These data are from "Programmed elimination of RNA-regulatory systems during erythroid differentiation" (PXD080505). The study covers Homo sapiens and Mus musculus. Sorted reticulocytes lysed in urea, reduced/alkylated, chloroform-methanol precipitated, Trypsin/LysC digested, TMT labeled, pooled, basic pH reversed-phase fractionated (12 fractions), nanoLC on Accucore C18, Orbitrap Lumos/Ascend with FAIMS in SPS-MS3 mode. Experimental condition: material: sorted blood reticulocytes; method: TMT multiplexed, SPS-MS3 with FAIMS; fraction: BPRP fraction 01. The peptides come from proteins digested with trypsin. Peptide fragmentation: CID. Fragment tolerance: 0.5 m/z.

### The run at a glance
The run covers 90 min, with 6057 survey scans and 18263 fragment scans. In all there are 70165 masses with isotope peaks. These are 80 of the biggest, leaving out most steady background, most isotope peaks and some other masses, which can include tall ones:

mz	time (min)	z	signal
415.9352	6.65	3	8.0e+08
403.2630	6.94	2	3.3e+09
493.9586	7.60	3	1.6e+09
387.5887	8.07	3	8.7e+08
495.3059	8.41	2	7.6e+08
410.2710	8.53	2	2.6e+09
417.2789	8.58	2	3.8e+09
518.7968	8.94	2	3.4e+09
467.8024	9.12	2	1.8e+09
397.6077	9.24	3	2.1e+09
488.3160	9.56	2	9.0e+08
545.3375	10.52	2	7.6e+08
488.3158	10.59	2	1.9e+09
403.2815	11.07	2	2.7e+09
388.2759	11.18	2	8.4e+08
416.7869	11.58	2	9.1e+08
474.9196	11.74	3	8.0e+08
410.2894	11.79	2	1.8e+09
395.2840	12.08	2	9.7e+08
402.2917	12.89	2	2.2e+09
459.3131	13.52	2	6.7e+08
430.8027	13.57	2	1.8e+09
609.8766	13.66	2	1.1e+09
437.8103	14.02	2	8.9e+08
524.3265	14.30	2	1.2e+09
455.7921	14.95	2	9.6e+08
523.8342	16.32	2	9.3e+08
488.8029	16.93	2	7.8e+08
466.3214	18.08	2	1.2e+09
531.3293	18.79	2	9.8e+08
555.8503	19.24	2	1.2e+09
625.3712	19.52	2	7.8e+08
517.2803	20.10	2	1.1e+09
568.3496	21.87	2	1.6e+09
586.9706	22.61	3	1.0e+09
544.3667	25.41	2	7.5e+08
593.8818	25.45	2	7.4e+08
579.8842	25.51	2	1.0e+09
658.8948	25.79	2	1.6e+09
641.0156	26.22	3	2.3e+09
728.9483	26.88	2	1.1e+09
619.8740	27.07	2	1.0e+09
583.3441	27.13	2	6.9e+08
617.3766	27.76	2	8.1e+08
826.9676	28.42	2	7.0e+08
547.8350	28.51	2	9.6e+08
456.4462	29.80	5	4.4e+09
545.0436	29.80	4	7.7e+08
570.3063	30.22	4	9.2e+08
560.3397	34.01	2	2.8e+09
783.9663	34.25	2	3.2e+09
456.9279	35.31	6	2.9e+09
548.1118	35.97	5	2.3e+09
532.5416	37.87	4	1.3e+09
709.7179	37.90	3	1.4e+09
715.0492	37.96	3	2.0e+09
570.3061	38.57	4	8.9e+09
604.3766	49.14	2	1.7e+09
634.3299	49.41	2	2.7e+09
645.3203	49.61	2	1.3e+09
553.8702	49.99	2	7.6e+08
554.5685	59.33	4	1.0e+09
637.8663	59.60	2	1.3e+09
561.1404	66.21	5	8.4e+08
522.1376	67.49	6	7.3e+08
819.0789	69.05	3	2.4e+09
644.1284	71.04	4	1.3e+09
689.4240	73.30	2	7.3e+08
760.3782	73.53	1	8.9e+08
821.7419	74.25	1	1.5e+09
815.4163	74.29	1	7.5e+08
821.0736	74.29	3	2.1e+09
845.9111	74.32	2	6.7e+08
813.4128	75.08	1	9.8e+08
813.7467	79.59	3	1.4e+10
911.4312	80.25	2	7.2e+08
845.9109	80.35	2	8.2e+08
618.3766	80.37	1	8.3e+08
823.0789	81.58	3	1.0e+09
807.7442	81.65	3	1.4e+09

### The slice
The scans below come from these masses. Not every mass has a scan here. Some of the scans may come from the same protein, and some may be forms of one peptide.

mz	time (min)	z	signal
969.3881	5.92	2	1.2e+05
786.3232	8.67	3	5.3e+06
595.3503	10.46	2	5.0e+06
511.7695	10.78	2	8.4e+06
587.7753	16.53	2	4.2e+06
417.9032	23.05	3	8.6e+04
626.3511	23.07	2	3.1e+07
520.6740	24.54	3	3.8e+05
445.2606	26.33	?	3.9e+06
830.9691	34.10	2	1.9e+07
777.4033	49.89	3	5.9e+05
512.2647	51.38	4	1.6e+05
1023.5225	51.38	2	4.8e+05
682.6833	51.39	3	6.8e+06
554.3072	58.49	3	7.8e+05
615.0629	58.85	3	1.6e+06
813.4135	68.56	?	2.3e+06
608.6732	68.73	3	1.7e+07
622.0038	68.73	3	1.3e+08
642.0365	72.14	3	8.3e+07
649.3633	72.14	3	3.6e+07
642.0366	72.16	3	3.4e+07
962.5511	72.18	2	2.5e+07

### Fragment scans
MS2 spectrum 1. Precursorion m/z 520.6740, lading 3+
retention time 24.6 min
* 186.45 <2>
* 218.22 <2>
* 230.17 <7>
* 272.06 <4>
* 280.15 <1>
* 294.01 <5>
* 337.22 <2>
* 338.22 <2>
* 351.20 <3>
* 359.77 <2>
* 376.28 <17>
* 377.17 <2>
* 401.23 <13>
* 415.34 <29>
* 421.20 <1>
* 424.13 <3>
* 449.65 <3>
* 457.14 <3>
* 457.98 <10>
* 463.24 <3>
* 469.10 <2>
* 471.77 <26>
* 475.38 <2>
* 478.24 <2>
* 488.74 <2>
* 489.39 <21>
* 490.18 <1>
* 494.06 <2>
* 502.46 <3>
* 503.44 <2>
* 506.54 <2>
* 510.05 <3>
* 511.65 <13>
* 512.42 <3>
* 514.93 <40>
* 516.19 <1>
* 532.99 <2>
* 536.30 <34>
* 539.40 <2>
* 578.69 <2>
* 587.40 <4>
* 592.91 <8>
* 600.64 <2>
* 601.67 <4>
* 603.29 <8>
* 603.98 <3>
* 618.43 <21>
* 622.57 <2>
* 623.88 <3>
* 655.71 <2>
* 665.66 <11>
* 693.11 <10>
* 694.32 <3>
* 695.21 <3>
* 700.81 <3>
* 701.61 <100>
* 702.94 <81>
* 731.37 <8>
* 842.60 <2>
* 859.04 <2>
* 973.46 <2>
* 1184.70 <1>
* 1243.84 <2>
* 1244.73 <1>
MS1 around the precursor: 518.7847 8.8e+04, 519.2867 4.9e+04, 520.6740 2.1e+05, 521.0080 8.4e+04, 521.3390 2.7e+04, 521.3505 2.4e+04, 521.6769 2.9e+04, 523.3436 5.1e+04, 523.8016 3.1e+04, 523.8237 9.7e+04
Rank 1: (tmt)-K(tmt)NQIEIK(tmt) (0.98)
Annotation:
* 351.20 = b2²⁺
* 376.28 = y1
* 377.17 = y1 13C
* 415.34 = b3²⁺
* 471.77 = b4²⁺
* 489.39 = y2
* 514.93 = p-H2O³⁺
* 536.30 = b5²⁺
* 587.40 = b1
* 592.91 = b6²⁺
* 618.43 = y3
* 701.61 = b2
* 731.37 = y4
* 973.46 = y6

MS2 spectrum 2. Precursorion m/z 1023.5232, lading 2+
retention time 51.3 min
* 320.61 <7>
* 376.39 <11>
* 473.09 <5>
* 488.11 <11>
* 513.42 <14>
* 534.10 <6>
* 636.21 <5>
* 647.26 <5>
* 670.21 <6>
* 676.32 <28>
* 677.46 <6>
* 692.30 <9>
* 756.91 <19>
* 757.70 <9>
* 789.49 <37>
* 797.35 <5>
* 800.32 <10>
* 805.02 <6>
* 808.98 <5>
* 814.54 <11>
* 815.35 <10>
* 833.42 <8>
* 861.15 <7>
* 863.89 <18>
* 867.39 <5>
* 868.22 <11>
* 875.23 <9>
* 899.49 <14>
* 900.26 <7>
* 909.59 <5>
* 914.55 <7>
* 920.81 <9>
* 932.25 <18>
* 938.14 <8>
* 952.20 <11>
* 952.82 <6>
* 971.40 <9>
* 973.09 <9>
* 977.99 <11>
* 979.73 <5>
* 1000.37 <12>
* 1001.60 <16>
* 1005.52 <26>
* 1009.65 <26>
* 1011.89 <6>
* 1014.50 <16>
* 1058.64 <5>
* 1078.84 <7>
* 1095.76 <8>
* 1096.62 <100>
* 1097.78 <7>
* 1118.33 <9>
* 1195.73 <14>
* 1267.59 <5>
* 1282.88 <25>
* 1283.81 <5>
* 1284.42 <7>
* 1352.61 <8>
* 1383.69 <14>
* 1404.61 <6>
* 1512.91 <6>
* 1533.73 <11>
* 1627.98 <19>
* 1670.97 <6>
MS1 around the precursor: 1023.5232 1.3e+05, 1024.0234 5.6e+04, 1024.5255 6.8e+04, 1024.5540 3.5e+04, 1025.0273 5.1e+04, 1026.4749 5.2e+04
Rank 1: TFAVDETSVSGYIYHK(tmt) (0.99)
Annotation:
* 376.39 = y1
* 513.42 = y2
* 534.10 = b5
* 676.32 = y3
* 677.46 = y3 13C
* 692.30 = y10²⁺
* 756.91 = y11²⁺
* 789.49 = y4
* 814.54 = y12²⁺
* 833.42 = b8-H2O
* 863.89 = y13²⁺
* 899.49 = y14²⁺
* 952.82 = y5
* 973.09 = y15²⁺
* 1009.65 = y6
* 1014.50 = p-H2O²⁺
* 1096.62 = y7
* 1097.78 = y7 13C
* 1195.73 = y8
* 1282.88 = y9
* 1283.81 = y9 13C
* 1352.61 = b13-H2O
* 1383.69 = y10
* 1512.91 = y11
* 1533.73 = b14
* 1627.98 = y12
* 1670.97 = b15

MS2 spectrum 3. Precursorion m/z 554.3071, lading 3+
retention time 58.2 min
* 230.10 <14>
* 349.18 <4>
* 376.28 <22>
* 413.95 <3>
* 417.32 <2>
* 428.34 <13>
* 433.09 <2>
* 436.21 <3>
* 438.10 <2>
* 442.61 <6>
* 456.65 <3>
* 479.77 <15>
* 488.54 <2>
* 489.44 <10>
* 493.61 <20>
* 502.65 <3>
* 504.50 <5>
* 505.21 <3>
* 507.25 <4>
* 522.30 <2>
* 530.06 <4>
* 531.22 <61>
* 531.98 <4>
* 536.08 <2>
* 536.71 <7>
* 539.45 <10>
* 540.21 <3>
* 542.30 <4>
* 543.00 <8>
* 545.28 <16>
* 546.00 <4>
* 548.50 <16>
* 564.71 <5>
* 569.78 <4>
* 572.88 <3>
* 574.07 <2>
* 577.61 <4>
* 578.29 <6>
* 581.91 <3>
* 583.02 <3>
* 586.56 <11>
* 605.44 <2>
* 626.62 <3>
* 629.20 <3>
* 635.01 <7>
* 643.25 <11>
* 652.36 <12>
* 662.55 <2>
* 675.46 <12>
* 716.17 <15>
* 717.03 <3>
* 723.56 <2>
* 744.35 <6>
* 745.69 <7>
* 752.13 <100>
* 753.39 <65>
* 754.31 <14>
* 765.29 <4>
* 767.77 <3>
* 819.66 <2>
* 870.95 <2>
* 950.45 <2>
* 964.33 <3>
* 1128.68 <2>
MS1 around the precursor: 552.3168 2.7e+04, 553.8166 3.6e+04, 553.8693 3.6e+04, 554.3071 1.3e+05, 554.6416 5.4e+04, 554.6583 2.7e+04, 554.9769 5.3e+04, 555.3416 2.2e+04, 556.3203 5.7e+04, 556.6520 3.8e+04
Rank 1: (tmt)-YNAVTGEWLK(tmt) with a sodium ion in place of a proton (+21.982 Da) (unlocalised) (0.40)
Annotation:
* 376.28 = y1
* 489.44 = y2
* 493.61 = b7²⁺
* 507.25 = b2
* 542.30 = y7²⁺
* 548.50 = p-H2O³⁺
* 586.56 = b8²⁺
* 643.25 = b9²⁺
* 675.46 = y3

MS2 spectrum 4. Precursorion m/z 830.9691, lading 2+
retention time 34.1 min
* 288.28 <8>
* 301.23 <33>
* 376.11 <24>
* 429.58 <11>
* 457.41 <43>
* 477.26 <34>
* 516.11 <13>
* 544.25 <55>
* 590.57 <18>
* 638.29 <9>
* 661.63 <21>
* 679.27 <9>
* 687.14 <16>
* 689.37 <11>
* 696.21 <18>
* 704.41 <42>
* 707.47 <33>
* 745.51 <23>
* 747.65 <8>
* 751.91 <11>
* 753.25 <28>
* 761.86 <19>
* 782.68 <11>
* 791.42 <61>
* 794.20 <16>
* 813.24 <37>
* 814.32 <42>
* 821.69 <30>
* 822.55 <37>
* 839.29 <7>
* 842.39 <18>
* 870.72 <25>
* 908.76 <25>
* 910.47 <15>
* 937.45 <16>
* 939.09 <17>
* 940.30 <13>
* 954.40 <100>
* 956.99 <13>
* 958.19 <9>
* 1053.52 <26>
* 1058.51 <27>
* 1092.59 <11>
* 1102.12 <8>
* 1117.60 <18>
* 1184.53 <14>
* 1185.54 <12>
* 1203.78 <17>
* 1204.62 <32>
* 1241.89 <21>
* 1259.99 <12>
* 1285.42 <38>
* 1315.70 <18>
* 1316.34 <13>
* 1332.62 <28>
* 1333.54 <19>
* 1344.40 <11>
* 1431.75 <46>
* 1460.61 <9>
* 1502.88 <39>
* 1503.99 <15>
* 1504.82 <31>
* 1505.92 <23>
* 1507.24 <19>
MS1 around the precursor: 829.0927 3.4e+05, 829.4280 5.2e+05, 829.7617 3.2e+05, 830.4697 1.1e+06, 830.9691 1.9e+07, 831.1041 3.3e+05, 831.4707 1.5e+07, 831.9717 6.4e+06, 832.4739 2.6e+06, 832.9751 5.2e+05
Rank 1: (tmt)-VQSYYSNLTK(tmt) (0.99)
Annotation:
* 301.23 = a1
* 376.11 = y1
* 457.41 = b2
* 477.26 = y2
* 516.11 = a3
* 544.25 = b3
* 590.57 = y3
* 679.27 = a4
* 689.37 = b4-H2O
* 704.41 = y4
* 707.47 = b4
* 791.42 = y5
* 821.69 = p-H2O²⁺
* 937.45 = y6-NH3
* 954.40 = y6
* 1053.52 = b7-H2O
* 1117.60 = y7
* 1184.53 = b8
* 1185.54 = b8 13C
* 1204.62 = y8
* 1285.42 = b9
* 1315.70 = y9-NH3
* 1332.62 = y9
* 1333.54 = y9 13C

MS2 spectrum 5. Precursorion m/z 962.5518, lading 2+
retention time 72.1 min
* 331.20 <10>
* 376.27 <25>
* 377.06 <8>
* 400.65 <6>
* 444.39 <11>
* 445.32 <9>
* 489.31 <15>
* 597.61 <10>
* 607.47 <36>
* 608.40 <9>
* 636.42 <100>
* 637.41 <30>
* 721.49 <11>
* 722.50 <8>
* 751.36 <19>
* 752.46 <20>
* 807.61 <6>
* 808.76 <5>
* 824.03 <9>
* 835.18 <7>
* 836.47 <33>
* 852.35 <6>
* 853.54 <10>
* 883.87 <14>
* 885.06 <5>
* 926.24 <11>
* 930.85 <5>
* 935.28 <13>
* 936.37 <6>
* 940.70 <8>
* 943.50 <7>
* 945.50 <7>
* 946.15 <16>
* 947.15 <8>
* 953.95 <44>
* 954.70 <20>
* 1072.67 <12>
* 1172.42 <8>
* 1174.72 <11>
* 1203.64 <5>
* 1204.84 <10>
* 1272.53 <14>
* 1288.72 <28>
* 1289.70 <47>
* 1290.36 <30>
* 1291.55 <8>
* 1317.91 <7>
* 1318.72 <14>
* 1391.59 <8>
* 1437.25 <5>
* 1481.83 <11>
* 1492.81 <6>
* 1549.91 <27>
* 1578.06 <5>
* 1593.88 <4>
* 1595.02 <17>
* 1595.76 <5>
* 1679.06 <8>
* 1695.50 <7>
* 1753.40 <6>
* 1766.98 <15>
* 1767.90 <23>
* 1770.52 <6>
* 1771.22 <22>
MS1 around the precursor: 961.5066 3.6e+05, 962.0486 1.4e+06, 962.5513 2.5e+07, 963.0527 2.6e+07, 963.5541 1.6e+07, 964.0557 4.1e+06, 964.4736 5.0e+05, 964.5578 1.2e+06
Rank 1: (tmt)-TLYNNQPIDFLK(tmt) (0.99)
Annotation:
* 331.20 = b1
* 376.27 = y1
* 444.39 = b2
* 489.31 = y2
* 607.47 = b3
* 608.40 = b3 13C
* 636.42 = y3
* 637.41 = y3 13C
* 721.49 = b4
* 751.36 = y4
* 807.61 = a5
* 943.50 = y6-H2O
* 945.50 = b6-H2O
* 953.95 = p-H2O²⁺
* 1072.67 = y7-NH3
* 1203.64 = y8
* 1288.72 = b9
* 1317.91 = y9
* 1593.88 = y11

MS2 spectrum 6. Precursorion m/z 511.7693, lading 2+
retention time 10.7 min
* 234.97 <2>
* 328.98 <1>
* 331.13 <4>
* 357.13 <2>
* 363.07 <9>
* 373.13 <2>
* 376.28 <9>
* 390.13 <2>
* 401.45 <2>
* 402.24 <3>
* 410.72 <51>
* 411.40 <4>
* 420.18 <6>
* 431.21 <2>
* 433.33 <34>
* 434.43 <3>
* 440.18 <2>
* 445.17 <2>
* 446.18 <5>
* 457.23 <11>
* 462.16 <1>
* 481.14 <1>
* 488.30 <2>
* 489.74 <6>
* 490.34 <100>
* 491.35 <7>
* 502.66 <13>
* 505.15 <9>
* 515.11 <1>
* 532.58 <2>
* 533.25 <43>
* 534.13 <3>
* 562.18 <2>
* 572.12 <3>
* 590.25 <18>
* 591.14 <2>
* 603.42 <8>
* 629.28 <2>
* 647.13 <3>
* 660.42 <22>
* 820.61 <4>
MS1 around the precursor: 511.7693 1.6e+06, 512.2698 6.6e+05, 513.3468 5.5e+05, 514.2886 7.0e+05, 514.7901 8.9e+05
Rank 1: MAC(cam)GLGGK(tmt) (0.99)
Annotation:
* 363.07 = b3
* 376.28 = y1
* 402.24 = b4-H2O
* 410.72 = y6²⁺
* 420.18 = b4
* 433.33 = y2
* 434.43 = y2 13C
* 446.18 = y7²⁺
* 490.34 = y3
* 491.35 = y3 13C
* 502.66 = p-H2O²⁺
* 505.15 = a5
* 533.25 = b5
* 534.13 = b5 13C
* 590.25 = b6
* 591.14 = b6 13C
* 603.42 = y4
* 629.28 = b7-H2O
* 660.42 = y5
* 820.61 = y6

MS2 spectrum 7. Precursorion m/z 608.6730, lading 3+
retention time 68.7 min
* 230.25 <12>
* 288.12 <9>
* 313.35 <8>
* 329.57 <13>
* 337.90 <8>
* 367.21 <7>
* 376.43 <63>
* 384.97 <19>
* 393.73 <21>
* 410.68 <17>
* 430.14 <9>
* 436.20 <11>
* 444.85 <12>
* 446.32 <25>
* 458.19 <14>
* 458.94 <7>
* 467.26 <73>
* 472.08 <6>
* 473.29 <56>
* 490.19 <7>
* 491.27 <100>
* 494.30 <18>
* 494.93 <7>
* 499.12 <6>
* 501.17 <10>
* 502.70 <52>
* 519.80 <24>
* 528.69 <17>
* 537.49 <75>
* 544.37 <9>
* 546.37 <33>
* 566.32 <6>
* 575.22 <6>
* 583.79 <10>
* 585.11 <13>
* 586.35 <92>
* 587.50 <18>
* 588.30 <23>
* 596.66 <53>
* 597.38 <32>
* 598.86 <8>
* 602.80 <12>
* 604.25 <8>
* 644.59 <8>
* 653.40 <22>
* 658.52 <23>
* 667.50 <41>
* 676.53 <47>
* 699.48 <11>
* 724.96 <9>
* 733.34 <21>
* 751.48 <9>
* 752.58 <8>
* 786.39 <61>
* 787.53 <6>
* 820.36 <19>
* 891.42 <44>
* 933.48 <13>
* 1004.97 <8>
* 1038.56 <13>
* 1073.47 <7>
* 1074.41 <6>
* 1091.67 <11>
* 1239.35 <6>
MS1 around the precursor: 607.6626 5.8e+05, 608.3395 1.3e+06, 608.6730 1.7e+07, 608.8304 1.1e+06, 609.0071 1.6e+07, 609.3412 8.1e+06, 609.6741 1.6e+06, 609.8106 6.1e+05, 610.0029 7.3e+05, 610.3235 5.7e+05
Rank 1: unidentified

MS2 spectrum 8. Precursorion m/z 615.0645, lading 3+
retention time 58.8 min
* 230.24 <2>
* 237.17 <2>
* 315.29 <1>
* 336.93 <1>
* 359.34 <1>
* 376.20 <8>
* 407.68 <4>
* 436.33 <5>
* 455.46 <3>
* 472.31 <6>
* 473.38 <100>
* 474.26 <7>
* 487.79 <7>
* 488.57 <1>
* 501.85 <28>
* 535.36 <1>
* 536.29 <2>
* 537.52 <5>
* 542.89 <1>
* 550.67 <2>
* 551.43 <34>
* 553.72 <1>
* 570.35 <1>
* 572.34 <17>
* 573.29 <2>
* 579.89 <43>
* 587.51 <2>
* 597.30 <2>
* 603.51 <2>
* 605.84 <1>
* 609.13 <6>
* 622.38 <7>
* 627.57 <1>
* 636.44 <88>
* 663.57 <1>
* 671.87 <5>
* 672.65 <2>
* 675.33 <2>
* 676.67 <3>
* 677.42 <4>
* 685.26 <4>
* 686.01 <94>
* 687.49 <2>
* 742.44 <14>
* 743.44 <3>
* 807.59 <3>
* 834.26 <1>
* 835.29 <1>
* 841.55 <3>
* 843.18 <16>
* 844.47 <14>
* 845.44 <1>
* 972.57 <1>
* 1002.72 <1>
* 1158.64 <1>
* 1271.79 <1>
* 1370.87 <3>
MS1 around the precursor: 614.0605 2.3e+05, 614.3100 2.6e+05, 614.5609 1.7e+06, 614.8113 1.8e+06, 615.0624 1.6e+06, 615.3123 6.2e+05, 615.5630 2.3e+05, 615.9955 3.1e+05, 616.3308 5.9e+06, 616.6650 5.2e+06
Rank 1: (tmt)-K(tmt)INGMVGLVPK(tmt) (0.99)
Annotation:
* 237.17 = y2²⁺
* 376.20 = y1
* 407.68 = b3²⁺
* 436.33 = b4²⁺
* 473.38 = y2
* 474.26 = y2 13C
* 501.85 = b5²⁺
* 551.43 = b6²⁺
* 572.34 = y3
* 573.29 = y3 13C
* 579.89 = b7²⁺
* 609.13 = p-H2O³⁺
* 636.44 = b8²⁺
* 686.01 = b9²⁺
* 742.44 = y5
* 743.44 = y5 13C
* 841.55 = y6
* 972.57 = y7
* 1158.64 = b7
* 1370.87 = b9

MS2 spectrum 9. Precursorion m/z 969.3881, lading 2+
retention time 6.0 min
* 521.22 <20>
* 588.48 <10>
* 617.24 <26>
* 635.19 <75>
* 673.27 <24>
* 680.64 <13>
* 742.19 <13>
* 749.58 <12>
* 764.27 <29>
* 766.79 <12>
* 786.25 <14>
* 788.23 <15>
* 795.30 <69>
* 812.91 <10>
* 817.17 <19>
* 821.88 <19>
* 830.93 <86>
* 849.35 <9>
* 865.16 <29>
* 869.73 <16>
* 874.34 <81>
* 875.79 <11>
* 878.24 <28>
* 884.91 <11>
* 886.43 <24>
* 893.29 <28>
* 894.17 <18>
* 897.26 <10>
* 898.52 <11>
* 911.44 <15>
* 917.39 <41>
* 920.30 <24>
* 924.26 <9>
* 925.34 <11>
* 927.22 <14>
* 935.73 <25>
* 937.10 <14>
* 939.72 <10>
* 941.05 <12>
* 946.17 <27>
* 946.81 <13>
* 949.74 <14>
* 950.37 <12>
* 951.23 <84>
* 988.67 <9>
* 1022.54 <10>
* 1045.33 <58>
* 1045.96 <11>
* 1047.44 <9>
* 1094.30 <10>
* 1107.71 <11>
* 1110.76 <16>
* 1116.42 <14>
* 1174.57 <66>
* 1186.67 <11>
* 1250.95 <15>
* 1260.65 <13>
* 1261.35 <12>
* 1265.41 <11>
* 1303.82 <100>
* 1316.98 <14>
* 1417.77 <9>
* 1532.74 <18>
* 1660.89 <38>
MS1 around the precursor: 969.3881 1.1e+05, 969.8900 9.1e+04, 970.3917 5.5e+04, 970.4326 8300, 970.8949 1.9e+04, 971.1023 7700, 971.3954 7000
Rank 1: (tmt)-ANEEDEQEEGGDGASGD (0.99)
Annotation:
* 521.22 = y6
* 617.24 = y8-H2O
* 635.19 = y8
* 673.27 = b4
* 764.27 = y9
* 788.23 = b5
* 893.29 = y10
* 894.17 = y10 13C
* 917.39 = b6
* 1045.33 = b7
* 1174.57 = b8
* 1265.41 = y13
* 1303.82 = b9
* 1417.77 = b11
* 1532.74 = b12
* 1660.89 = b14

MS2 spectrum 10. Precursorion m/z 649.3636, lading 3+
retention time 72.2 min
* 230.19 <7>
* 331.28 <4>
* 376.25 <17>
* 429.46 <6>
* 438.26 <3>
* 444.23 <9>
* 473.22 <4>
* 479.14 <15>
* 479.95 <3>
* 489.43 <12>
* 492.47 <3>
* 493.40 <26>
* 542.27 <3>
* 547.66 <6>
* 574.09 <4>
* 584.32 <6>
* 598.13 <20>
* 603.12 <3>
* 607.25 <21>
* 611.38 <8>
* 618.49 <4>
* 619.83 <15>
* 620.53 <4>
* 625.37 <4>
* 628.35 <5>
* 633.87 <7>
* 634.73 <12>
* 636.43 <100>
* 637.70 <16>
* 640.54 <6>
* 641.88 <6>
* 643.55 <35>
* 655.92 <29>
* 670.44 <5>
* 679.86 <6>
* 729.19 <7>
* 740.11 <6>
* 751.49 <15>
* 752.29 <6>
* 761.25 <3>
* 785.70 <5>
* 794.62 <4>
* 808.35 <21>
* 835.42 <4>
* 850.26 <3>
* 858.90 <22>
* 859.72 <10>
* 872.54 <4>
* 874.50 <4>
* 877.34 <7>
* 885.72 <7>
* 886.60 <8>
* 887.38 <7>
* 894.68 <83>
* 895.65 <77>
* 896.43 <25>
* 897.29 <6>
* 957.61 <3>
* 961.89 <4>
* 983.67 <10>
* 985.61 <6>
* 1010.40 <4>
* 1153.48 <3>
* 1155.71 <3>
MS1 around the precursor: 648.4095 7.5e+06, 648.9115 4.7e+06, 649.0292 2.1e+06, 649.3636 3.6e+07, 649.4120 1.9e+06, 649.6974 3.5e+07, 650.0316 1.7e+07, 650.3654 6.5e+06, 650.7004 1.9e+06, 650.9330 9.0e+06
Relative to scan 5, the neutral mass is about 21.98 Da heavier. Recurring here: scan 5's b1, b2, b3, y1, y2 and y3.
Rank 1: (tmt)-TLYNNQPIDFLK(tmt) with a sodium ion in place of a proton (+21.982 Da); the site is not settled (0.90)
Annotation:
* 331.28 = b1
* 376.25 = y1
* 444.23 = b2
* 489.43 = y2
* 492.47 = y6²⁺
* 607.25 = b3
* 618.49 = y3-H2O
* 636.43 = y3
* 643.55 = p-H2O³⁺
* 655.92 = b9²⁺
* 670.44 = y9²⁺
* 808.35 = y11²⁺
* 835.42 = b5
* 886.60 = y5
* 983.67 = y6

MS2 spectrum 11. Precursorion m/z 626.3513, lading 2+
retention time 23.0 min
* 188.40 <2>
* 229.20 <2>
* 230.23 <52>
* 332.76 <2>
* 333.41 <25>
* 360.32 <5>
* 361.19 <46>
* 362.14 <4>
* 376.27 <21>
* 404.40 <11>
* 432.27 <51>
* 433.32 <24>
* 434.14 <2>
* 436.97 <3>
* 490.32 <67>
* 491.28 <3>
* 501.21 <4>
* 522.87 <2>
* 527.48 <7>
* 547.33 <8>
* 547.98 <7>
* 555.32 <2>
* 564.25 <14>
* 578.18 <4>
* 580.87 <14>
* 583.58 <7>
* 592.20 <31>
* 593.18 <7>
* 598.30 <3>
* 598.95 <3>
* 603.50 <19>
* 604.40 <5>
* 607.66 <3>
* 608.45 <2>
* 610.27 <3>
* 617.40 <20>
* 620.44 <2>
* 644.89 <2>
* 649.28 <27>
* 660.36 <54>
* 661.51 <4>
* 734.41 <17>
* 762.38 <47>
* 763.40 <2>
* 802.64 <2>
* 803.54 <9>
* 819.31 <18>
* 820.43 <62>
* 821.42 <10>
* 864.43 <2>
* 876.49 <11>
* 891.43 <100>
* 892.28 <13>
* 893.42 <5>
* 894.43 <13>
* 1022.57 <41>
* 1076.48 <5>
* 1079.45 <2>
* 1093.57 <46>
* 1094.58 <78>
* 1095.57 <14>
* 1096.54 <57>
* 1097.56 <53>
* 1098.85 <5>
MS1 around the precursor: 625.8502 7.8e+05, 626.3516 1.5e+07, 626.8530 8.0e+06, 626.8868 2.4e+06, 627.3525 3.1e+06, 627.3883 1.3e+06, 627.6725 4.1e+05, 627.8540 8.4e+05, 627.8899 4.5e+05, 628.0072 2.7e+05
Against scan 6, the neutral mass is about 229.16 Da heavier. The peaks in common include scan 6's y1, y2, y3, y4, y5 and y6. Shifted by that mass: scan 6's b3 to 592.20, b4 to 649.28, b5 to 762.38, b6 to 819.31.
Rank 1: (tmt)-MAC(cam)GLGGK(tmt) (0.99)
Annotation:
* 361.19 = b1
* 362.14 = b1 13C
* 376.27 = y1
* 432.27 = b2
* 433.32 = y2
* 434.14 = y2 13C
* 490.32 = y3
* 491.28 = y3 13C
* 564.25 = a3
* 592.20 = b3
* 593.18 = b3 13C
* 603.50 = y4
* 604.40 = y4 13C
* 617.40 = p-H2O²⁺
* 649.28 = b4
* 660.36 = y5
* 661.51 = y5 13C
* 734.41 = a5
* 762.38 = b5
* 763.40 = b5 13C
* 819.31 = b6
* 820.43 = y6
* 821.42 = y6 13C
* 876.49 = b7
* 891.43 = y7
* 892.28 = y7 13C

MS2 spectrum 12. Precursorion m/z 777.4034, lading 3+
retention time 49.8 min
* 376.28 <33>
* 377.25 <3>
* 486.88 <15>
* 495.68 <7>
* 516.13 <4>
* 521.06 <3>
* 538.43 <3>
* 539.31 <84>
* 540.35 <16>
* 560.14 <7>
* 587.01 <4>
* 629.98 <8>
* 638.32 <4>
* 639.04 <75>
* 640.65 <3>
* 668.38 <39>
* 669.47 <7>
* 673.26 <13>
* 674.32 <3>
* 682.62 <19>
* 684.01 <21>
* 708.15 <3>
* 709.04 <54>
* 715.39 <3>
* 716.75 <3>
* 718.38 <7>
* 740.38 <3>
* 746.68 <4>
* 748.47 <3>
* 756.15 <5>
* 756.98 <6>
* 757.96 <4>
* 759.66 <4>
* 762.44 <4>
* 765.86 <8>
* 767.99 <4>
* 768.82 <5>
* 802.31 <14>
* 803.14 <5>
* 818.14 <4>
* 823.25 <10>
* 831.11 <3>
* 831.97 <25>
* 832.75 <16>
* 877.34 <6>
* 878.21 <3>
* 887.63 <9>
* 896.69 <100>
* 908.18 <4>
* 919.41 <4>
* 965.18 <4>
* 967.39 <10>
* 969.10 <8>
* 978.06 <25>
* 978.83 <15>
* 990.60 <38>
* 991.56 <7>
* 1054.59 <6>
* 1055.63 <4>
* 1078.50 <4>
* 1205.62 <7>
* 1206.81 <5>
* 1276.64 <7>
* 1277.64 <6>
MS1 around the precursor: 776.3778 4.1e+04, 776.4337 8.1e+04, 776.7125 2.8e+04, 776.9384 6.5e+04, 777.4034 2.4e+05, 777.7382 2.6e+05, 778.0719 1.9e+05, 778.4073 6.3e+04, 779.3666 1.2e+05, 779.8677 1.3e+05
Rank 1: (tmt)-TC(cam)SPTTLSQASADLEYK(tmt) (0.99)
Annotation:
* 376.28 = y1
* 377.25 = y1 13C
* 539.31 = y2
* 540.35 = y2 13C
* 629.98 = b10-H2O²⁺
* 639.04 = b10²⁺
* 668.38 = y3
* 669.47 = y3 13C
* 673.26 = b11-H2O²⁺
* 682.62 = b11²⁺
* 709.04 = b12-H2O²⁺
* 831.97 = b14²⁺
* 877.34 = b6
* 878.21 = b6 13C
* 887.63 = b15-H2O²⁺
* 896.69 = b15²⁺ or y5
* 967.39 = y6
* 978.06 = b16²⁺
* 990.60 = b7
* 1054.59 = y7
* 1055.63 = y7 13C
* 1205.62 = b9
* 1206.81 = b9 13C
* 1276.64 = b10
* 1277.64 = b10 13C

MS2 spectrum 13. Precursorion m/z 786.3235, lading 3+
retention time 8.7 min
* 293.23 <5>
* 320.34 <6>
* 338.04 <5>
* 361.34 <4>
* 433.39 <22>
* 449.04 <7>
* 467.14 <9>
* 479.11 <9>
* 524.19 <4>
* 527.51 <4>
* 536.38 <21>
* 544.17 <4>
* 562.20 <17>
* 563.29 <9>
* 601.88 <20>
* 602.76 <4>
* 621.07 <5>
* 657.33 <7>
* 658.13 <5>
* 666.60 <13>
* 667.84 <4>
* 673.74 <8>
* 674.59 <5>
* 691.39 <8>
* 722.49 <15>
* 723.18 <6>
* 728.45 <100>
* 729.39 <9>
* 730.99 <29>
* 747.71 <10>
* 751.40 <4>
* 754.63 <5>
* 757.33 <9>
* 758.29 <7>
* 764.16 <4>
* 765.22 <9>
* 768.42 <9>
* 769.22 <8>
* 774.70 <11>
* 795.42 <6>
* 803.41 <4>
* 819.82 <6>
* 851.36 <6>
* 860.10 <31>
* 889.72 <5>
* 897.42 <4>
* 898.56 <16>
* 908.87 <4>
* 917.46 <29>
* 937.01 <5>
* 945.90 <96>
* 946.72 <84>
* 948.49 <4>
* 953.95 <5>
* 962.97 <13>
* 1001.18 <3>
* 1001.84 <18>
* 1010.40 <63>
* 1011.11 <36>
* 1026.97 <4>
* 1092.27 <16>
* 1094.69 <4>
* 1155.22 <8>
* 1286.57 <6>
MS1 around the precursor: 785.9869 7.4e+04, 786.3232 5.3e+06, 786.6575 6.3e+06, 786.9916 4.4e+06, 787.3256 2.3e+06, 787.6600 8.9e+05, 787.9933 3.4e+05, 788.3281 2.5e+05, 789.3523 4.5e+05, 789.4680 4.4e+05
Rank 1: SSYEGDEEEEMDHQEEGK(tmt) (0.99)
Annotation:
* 338.04 = b3
* 433.39 = y2
* 467.14 = b4
* 479.11 = y6²⁺
* 524.19 = b5
* 536.38 = y7²⁺
* 562.20 = y3
* 601.88 = y8²⁺
* 666.60 = y9²⁺
* 691.39 = y4
* 728.45 = y16³⁺
* 730.99 = y10²⁺
* 768.42 = b7
* 795.42 = y11²⁺
* 860.10 = y12²⁺
* 897.42 = b8
* 898.56 = b15²⁺
* 917.46 = y13²⁺
* 945.90 = y14²⁺
* 962.97 = b16²⁺
* 1010.40 = y15²⁺
* 1092.27 = y16²⁺
* 1155.22 = b10
* 1286.57 = b11

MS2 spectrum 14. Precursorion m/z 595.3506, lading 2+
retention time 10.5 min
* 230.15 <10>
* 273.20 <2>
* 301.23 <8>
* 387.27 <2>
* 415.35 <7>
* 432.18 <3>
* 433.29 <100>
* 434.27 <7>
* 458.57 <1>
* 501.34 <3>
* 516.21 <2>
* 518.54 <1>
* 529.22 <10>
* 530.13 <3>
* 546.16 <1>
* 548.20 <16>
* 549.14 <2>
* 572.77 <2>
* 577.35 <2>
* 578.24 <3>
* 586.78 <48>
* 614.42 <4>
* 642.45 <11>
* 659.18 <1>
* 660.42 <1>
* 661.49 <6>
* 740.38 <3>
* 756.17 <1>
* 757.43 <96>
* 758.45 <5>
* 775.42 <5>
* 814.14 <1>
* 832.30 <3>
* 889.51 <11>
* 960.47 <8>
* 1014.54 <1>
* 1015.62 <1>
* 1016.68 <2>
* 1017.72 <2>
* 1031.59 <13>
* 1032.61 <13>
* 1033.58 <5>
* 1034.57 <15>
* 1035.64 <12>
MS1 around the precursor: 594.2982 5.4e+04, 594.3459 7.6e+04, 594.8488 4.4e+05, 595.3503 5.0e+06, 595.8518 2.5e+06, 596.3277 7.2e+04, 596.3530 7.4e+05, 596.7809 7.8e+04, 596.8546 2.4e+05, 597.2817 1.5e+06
Rank 1: (tmt)-ANNIDGK(tmt) (0.99)
Annotation:
* 273.20 = a1
* 301.23 = b1
* 387.27 = a2
* 433.29 = y2
* 434.27 = y2 13C
* 501.34 = a3
* 529.22 = b3
* 530.13 = b3 13C
* 548.20 = y3
* 549.14 = y3 13C
* 586.78 = p-H2O²⁺
* 614.42 = a4
* 642.45 = b4
* 661.49 = y4
* 740.38 = b5-NH3
* 757.43 = b5
* 775.42 = y5
* 889.51 = y6

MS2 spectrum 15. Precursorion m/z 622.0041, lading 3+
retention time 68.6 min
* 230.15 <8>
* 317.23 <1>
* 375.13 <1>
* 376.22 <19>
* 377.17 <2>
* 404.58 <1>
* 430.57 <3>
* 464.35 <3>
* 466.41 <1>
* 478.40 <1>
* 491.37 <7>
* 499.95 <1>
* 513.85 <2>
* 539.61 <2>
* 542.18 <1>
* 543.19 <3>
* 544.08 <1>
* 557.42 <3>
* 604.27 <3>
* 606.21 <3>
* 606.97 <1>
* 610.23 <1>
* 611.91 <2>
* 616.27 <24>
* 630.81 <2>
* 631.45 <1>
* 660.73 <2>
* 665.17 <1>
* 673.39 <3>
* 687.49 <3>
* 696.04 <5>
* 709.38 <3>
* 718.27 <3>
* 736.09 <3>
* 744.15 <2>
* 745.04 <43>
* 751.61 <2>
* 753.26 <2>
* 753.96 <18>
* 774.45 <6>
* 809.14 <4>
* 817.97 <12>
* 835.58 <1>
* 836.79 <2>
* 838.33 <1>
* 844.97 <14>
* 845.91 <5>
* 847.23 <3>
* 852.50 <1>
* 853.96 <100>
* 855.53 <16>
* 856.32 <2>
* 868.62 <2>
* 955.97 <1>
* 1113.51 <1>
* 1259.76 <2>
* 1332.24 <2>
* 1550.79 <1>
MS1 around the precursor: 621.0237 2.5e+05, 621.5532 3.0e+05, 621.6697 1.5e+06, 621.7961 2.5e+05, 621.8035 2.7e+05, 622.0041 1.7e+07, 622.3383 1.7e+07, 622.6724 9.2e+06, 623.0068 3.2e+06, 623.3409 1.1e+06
Rank 1: no reliable match

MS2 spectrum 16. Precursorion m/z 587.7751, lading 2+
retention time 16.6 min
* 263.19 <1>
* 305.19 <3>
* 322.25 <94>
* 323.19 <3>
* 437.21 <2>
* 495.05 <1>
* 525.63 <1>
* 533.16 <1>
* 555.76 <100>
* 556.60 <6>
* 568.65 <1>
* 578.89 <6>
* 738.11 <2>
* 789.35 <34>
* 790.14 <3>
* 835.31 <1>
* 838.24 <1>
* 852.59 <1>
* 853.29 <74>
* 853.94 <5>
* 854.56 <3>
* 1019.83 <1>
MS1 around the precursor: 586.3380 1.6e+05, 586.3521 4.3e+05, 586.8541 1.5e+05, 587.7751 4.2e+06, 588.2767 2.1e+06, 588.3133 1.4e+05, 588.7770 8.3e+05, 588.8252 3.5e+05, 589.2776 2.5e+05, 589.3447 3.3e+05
Rank 1: (tmt)-TMM(ox)EDFR (0.45); else (tmt)-TM(ox)MEDFR (0.40)
The fragments leave the site open.
Annotation for the first candidate:
* 305.19 = y2-NH3
* 322.25 = y2
* 437.21 = y3
* 578.89 = p-H2O²⁺
* 738.11 = b4
* 835.31 = b5-H2O
* 853.29 = b5

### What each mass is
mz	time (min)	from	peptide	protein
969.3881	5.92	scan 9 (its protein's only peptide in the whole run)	(tmt)-ANEEDEQEEGGDGASGD	Pdap1 (rests on one peptide)
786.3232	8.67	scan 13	SSYEGDEEEEMDHQEEGK(tmt)	Usp4
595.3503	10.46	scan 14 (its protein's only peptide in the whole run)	(tmt)-ANNIDGK(tmt)	Wdsub1 (rests on one peptide)
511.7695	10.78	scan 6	MAC(cam)GLGGK(tmt)	Ipo5
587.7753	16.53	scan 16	(tmt)-TMM(ox)EDFR (site uncertain)	Eif3b
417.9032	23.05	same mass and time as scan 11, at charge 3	(tmt)-MAC(cam)GLGGK(tmt)	Ipo5
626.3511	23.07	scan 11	(tmt)-MAC(cam)GLGGK(tmt)	Ipo5
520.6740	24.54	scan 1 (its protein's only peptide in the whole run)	(tmt)-K(tmt)NQIEIK(tmt)	Tab2 (rests on one peptide)
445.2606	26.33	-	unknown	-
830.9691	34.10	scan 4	(tmt)-VQSYYSNLTK(tmt)	Eef2k
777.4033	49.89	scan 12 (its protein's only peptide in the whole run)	(tmt)-TC(cam)SPTTLSQASADLEYK(tmt)	Trim25 (rests on one peptide)
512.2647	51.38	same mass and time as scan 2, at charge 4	TFAVDETSVSGYIYHK(tmt)	Upf1
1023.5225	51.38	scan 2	TFAVDETSVSGYIYHK(tmt)	Upf1
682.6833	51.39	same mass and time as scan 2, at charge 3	TFAVDETSVSGYIYHK(tmt)	Upf1
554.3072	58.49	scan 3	(tmt)-YNAVTGEWLK(tmt) and a sodium ion in place of a proton (+21.982 Da), position not fixed by the fragments (only a guess)	Eef2k, if the peptide is right
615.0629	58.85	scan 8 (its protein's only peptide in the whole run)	(tmt)-K(tmt)INGMVGLVPK(tmt)	Nck1 (rests on one peptide)
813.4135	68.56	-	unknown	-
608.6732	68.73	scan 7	unknown	-
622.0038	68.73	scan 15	unknown	-
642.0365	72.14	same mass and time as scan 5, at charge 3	(tmt)-TLYNNQPIDFLK(tmt)	Blmh
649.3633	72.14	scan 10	(tmt)-TLYNNQPIDFLK(tmt) plus a sodium ion in place of a proton (+21.982 Da), site not determined	Blmh
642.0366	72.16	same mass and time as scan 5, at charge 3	(tmt)-TLYNNQPIDFLK(tmt)	Blmh
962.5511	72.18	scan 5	(tmt)-TLYNNQPIDFLK(tmt)	Blmh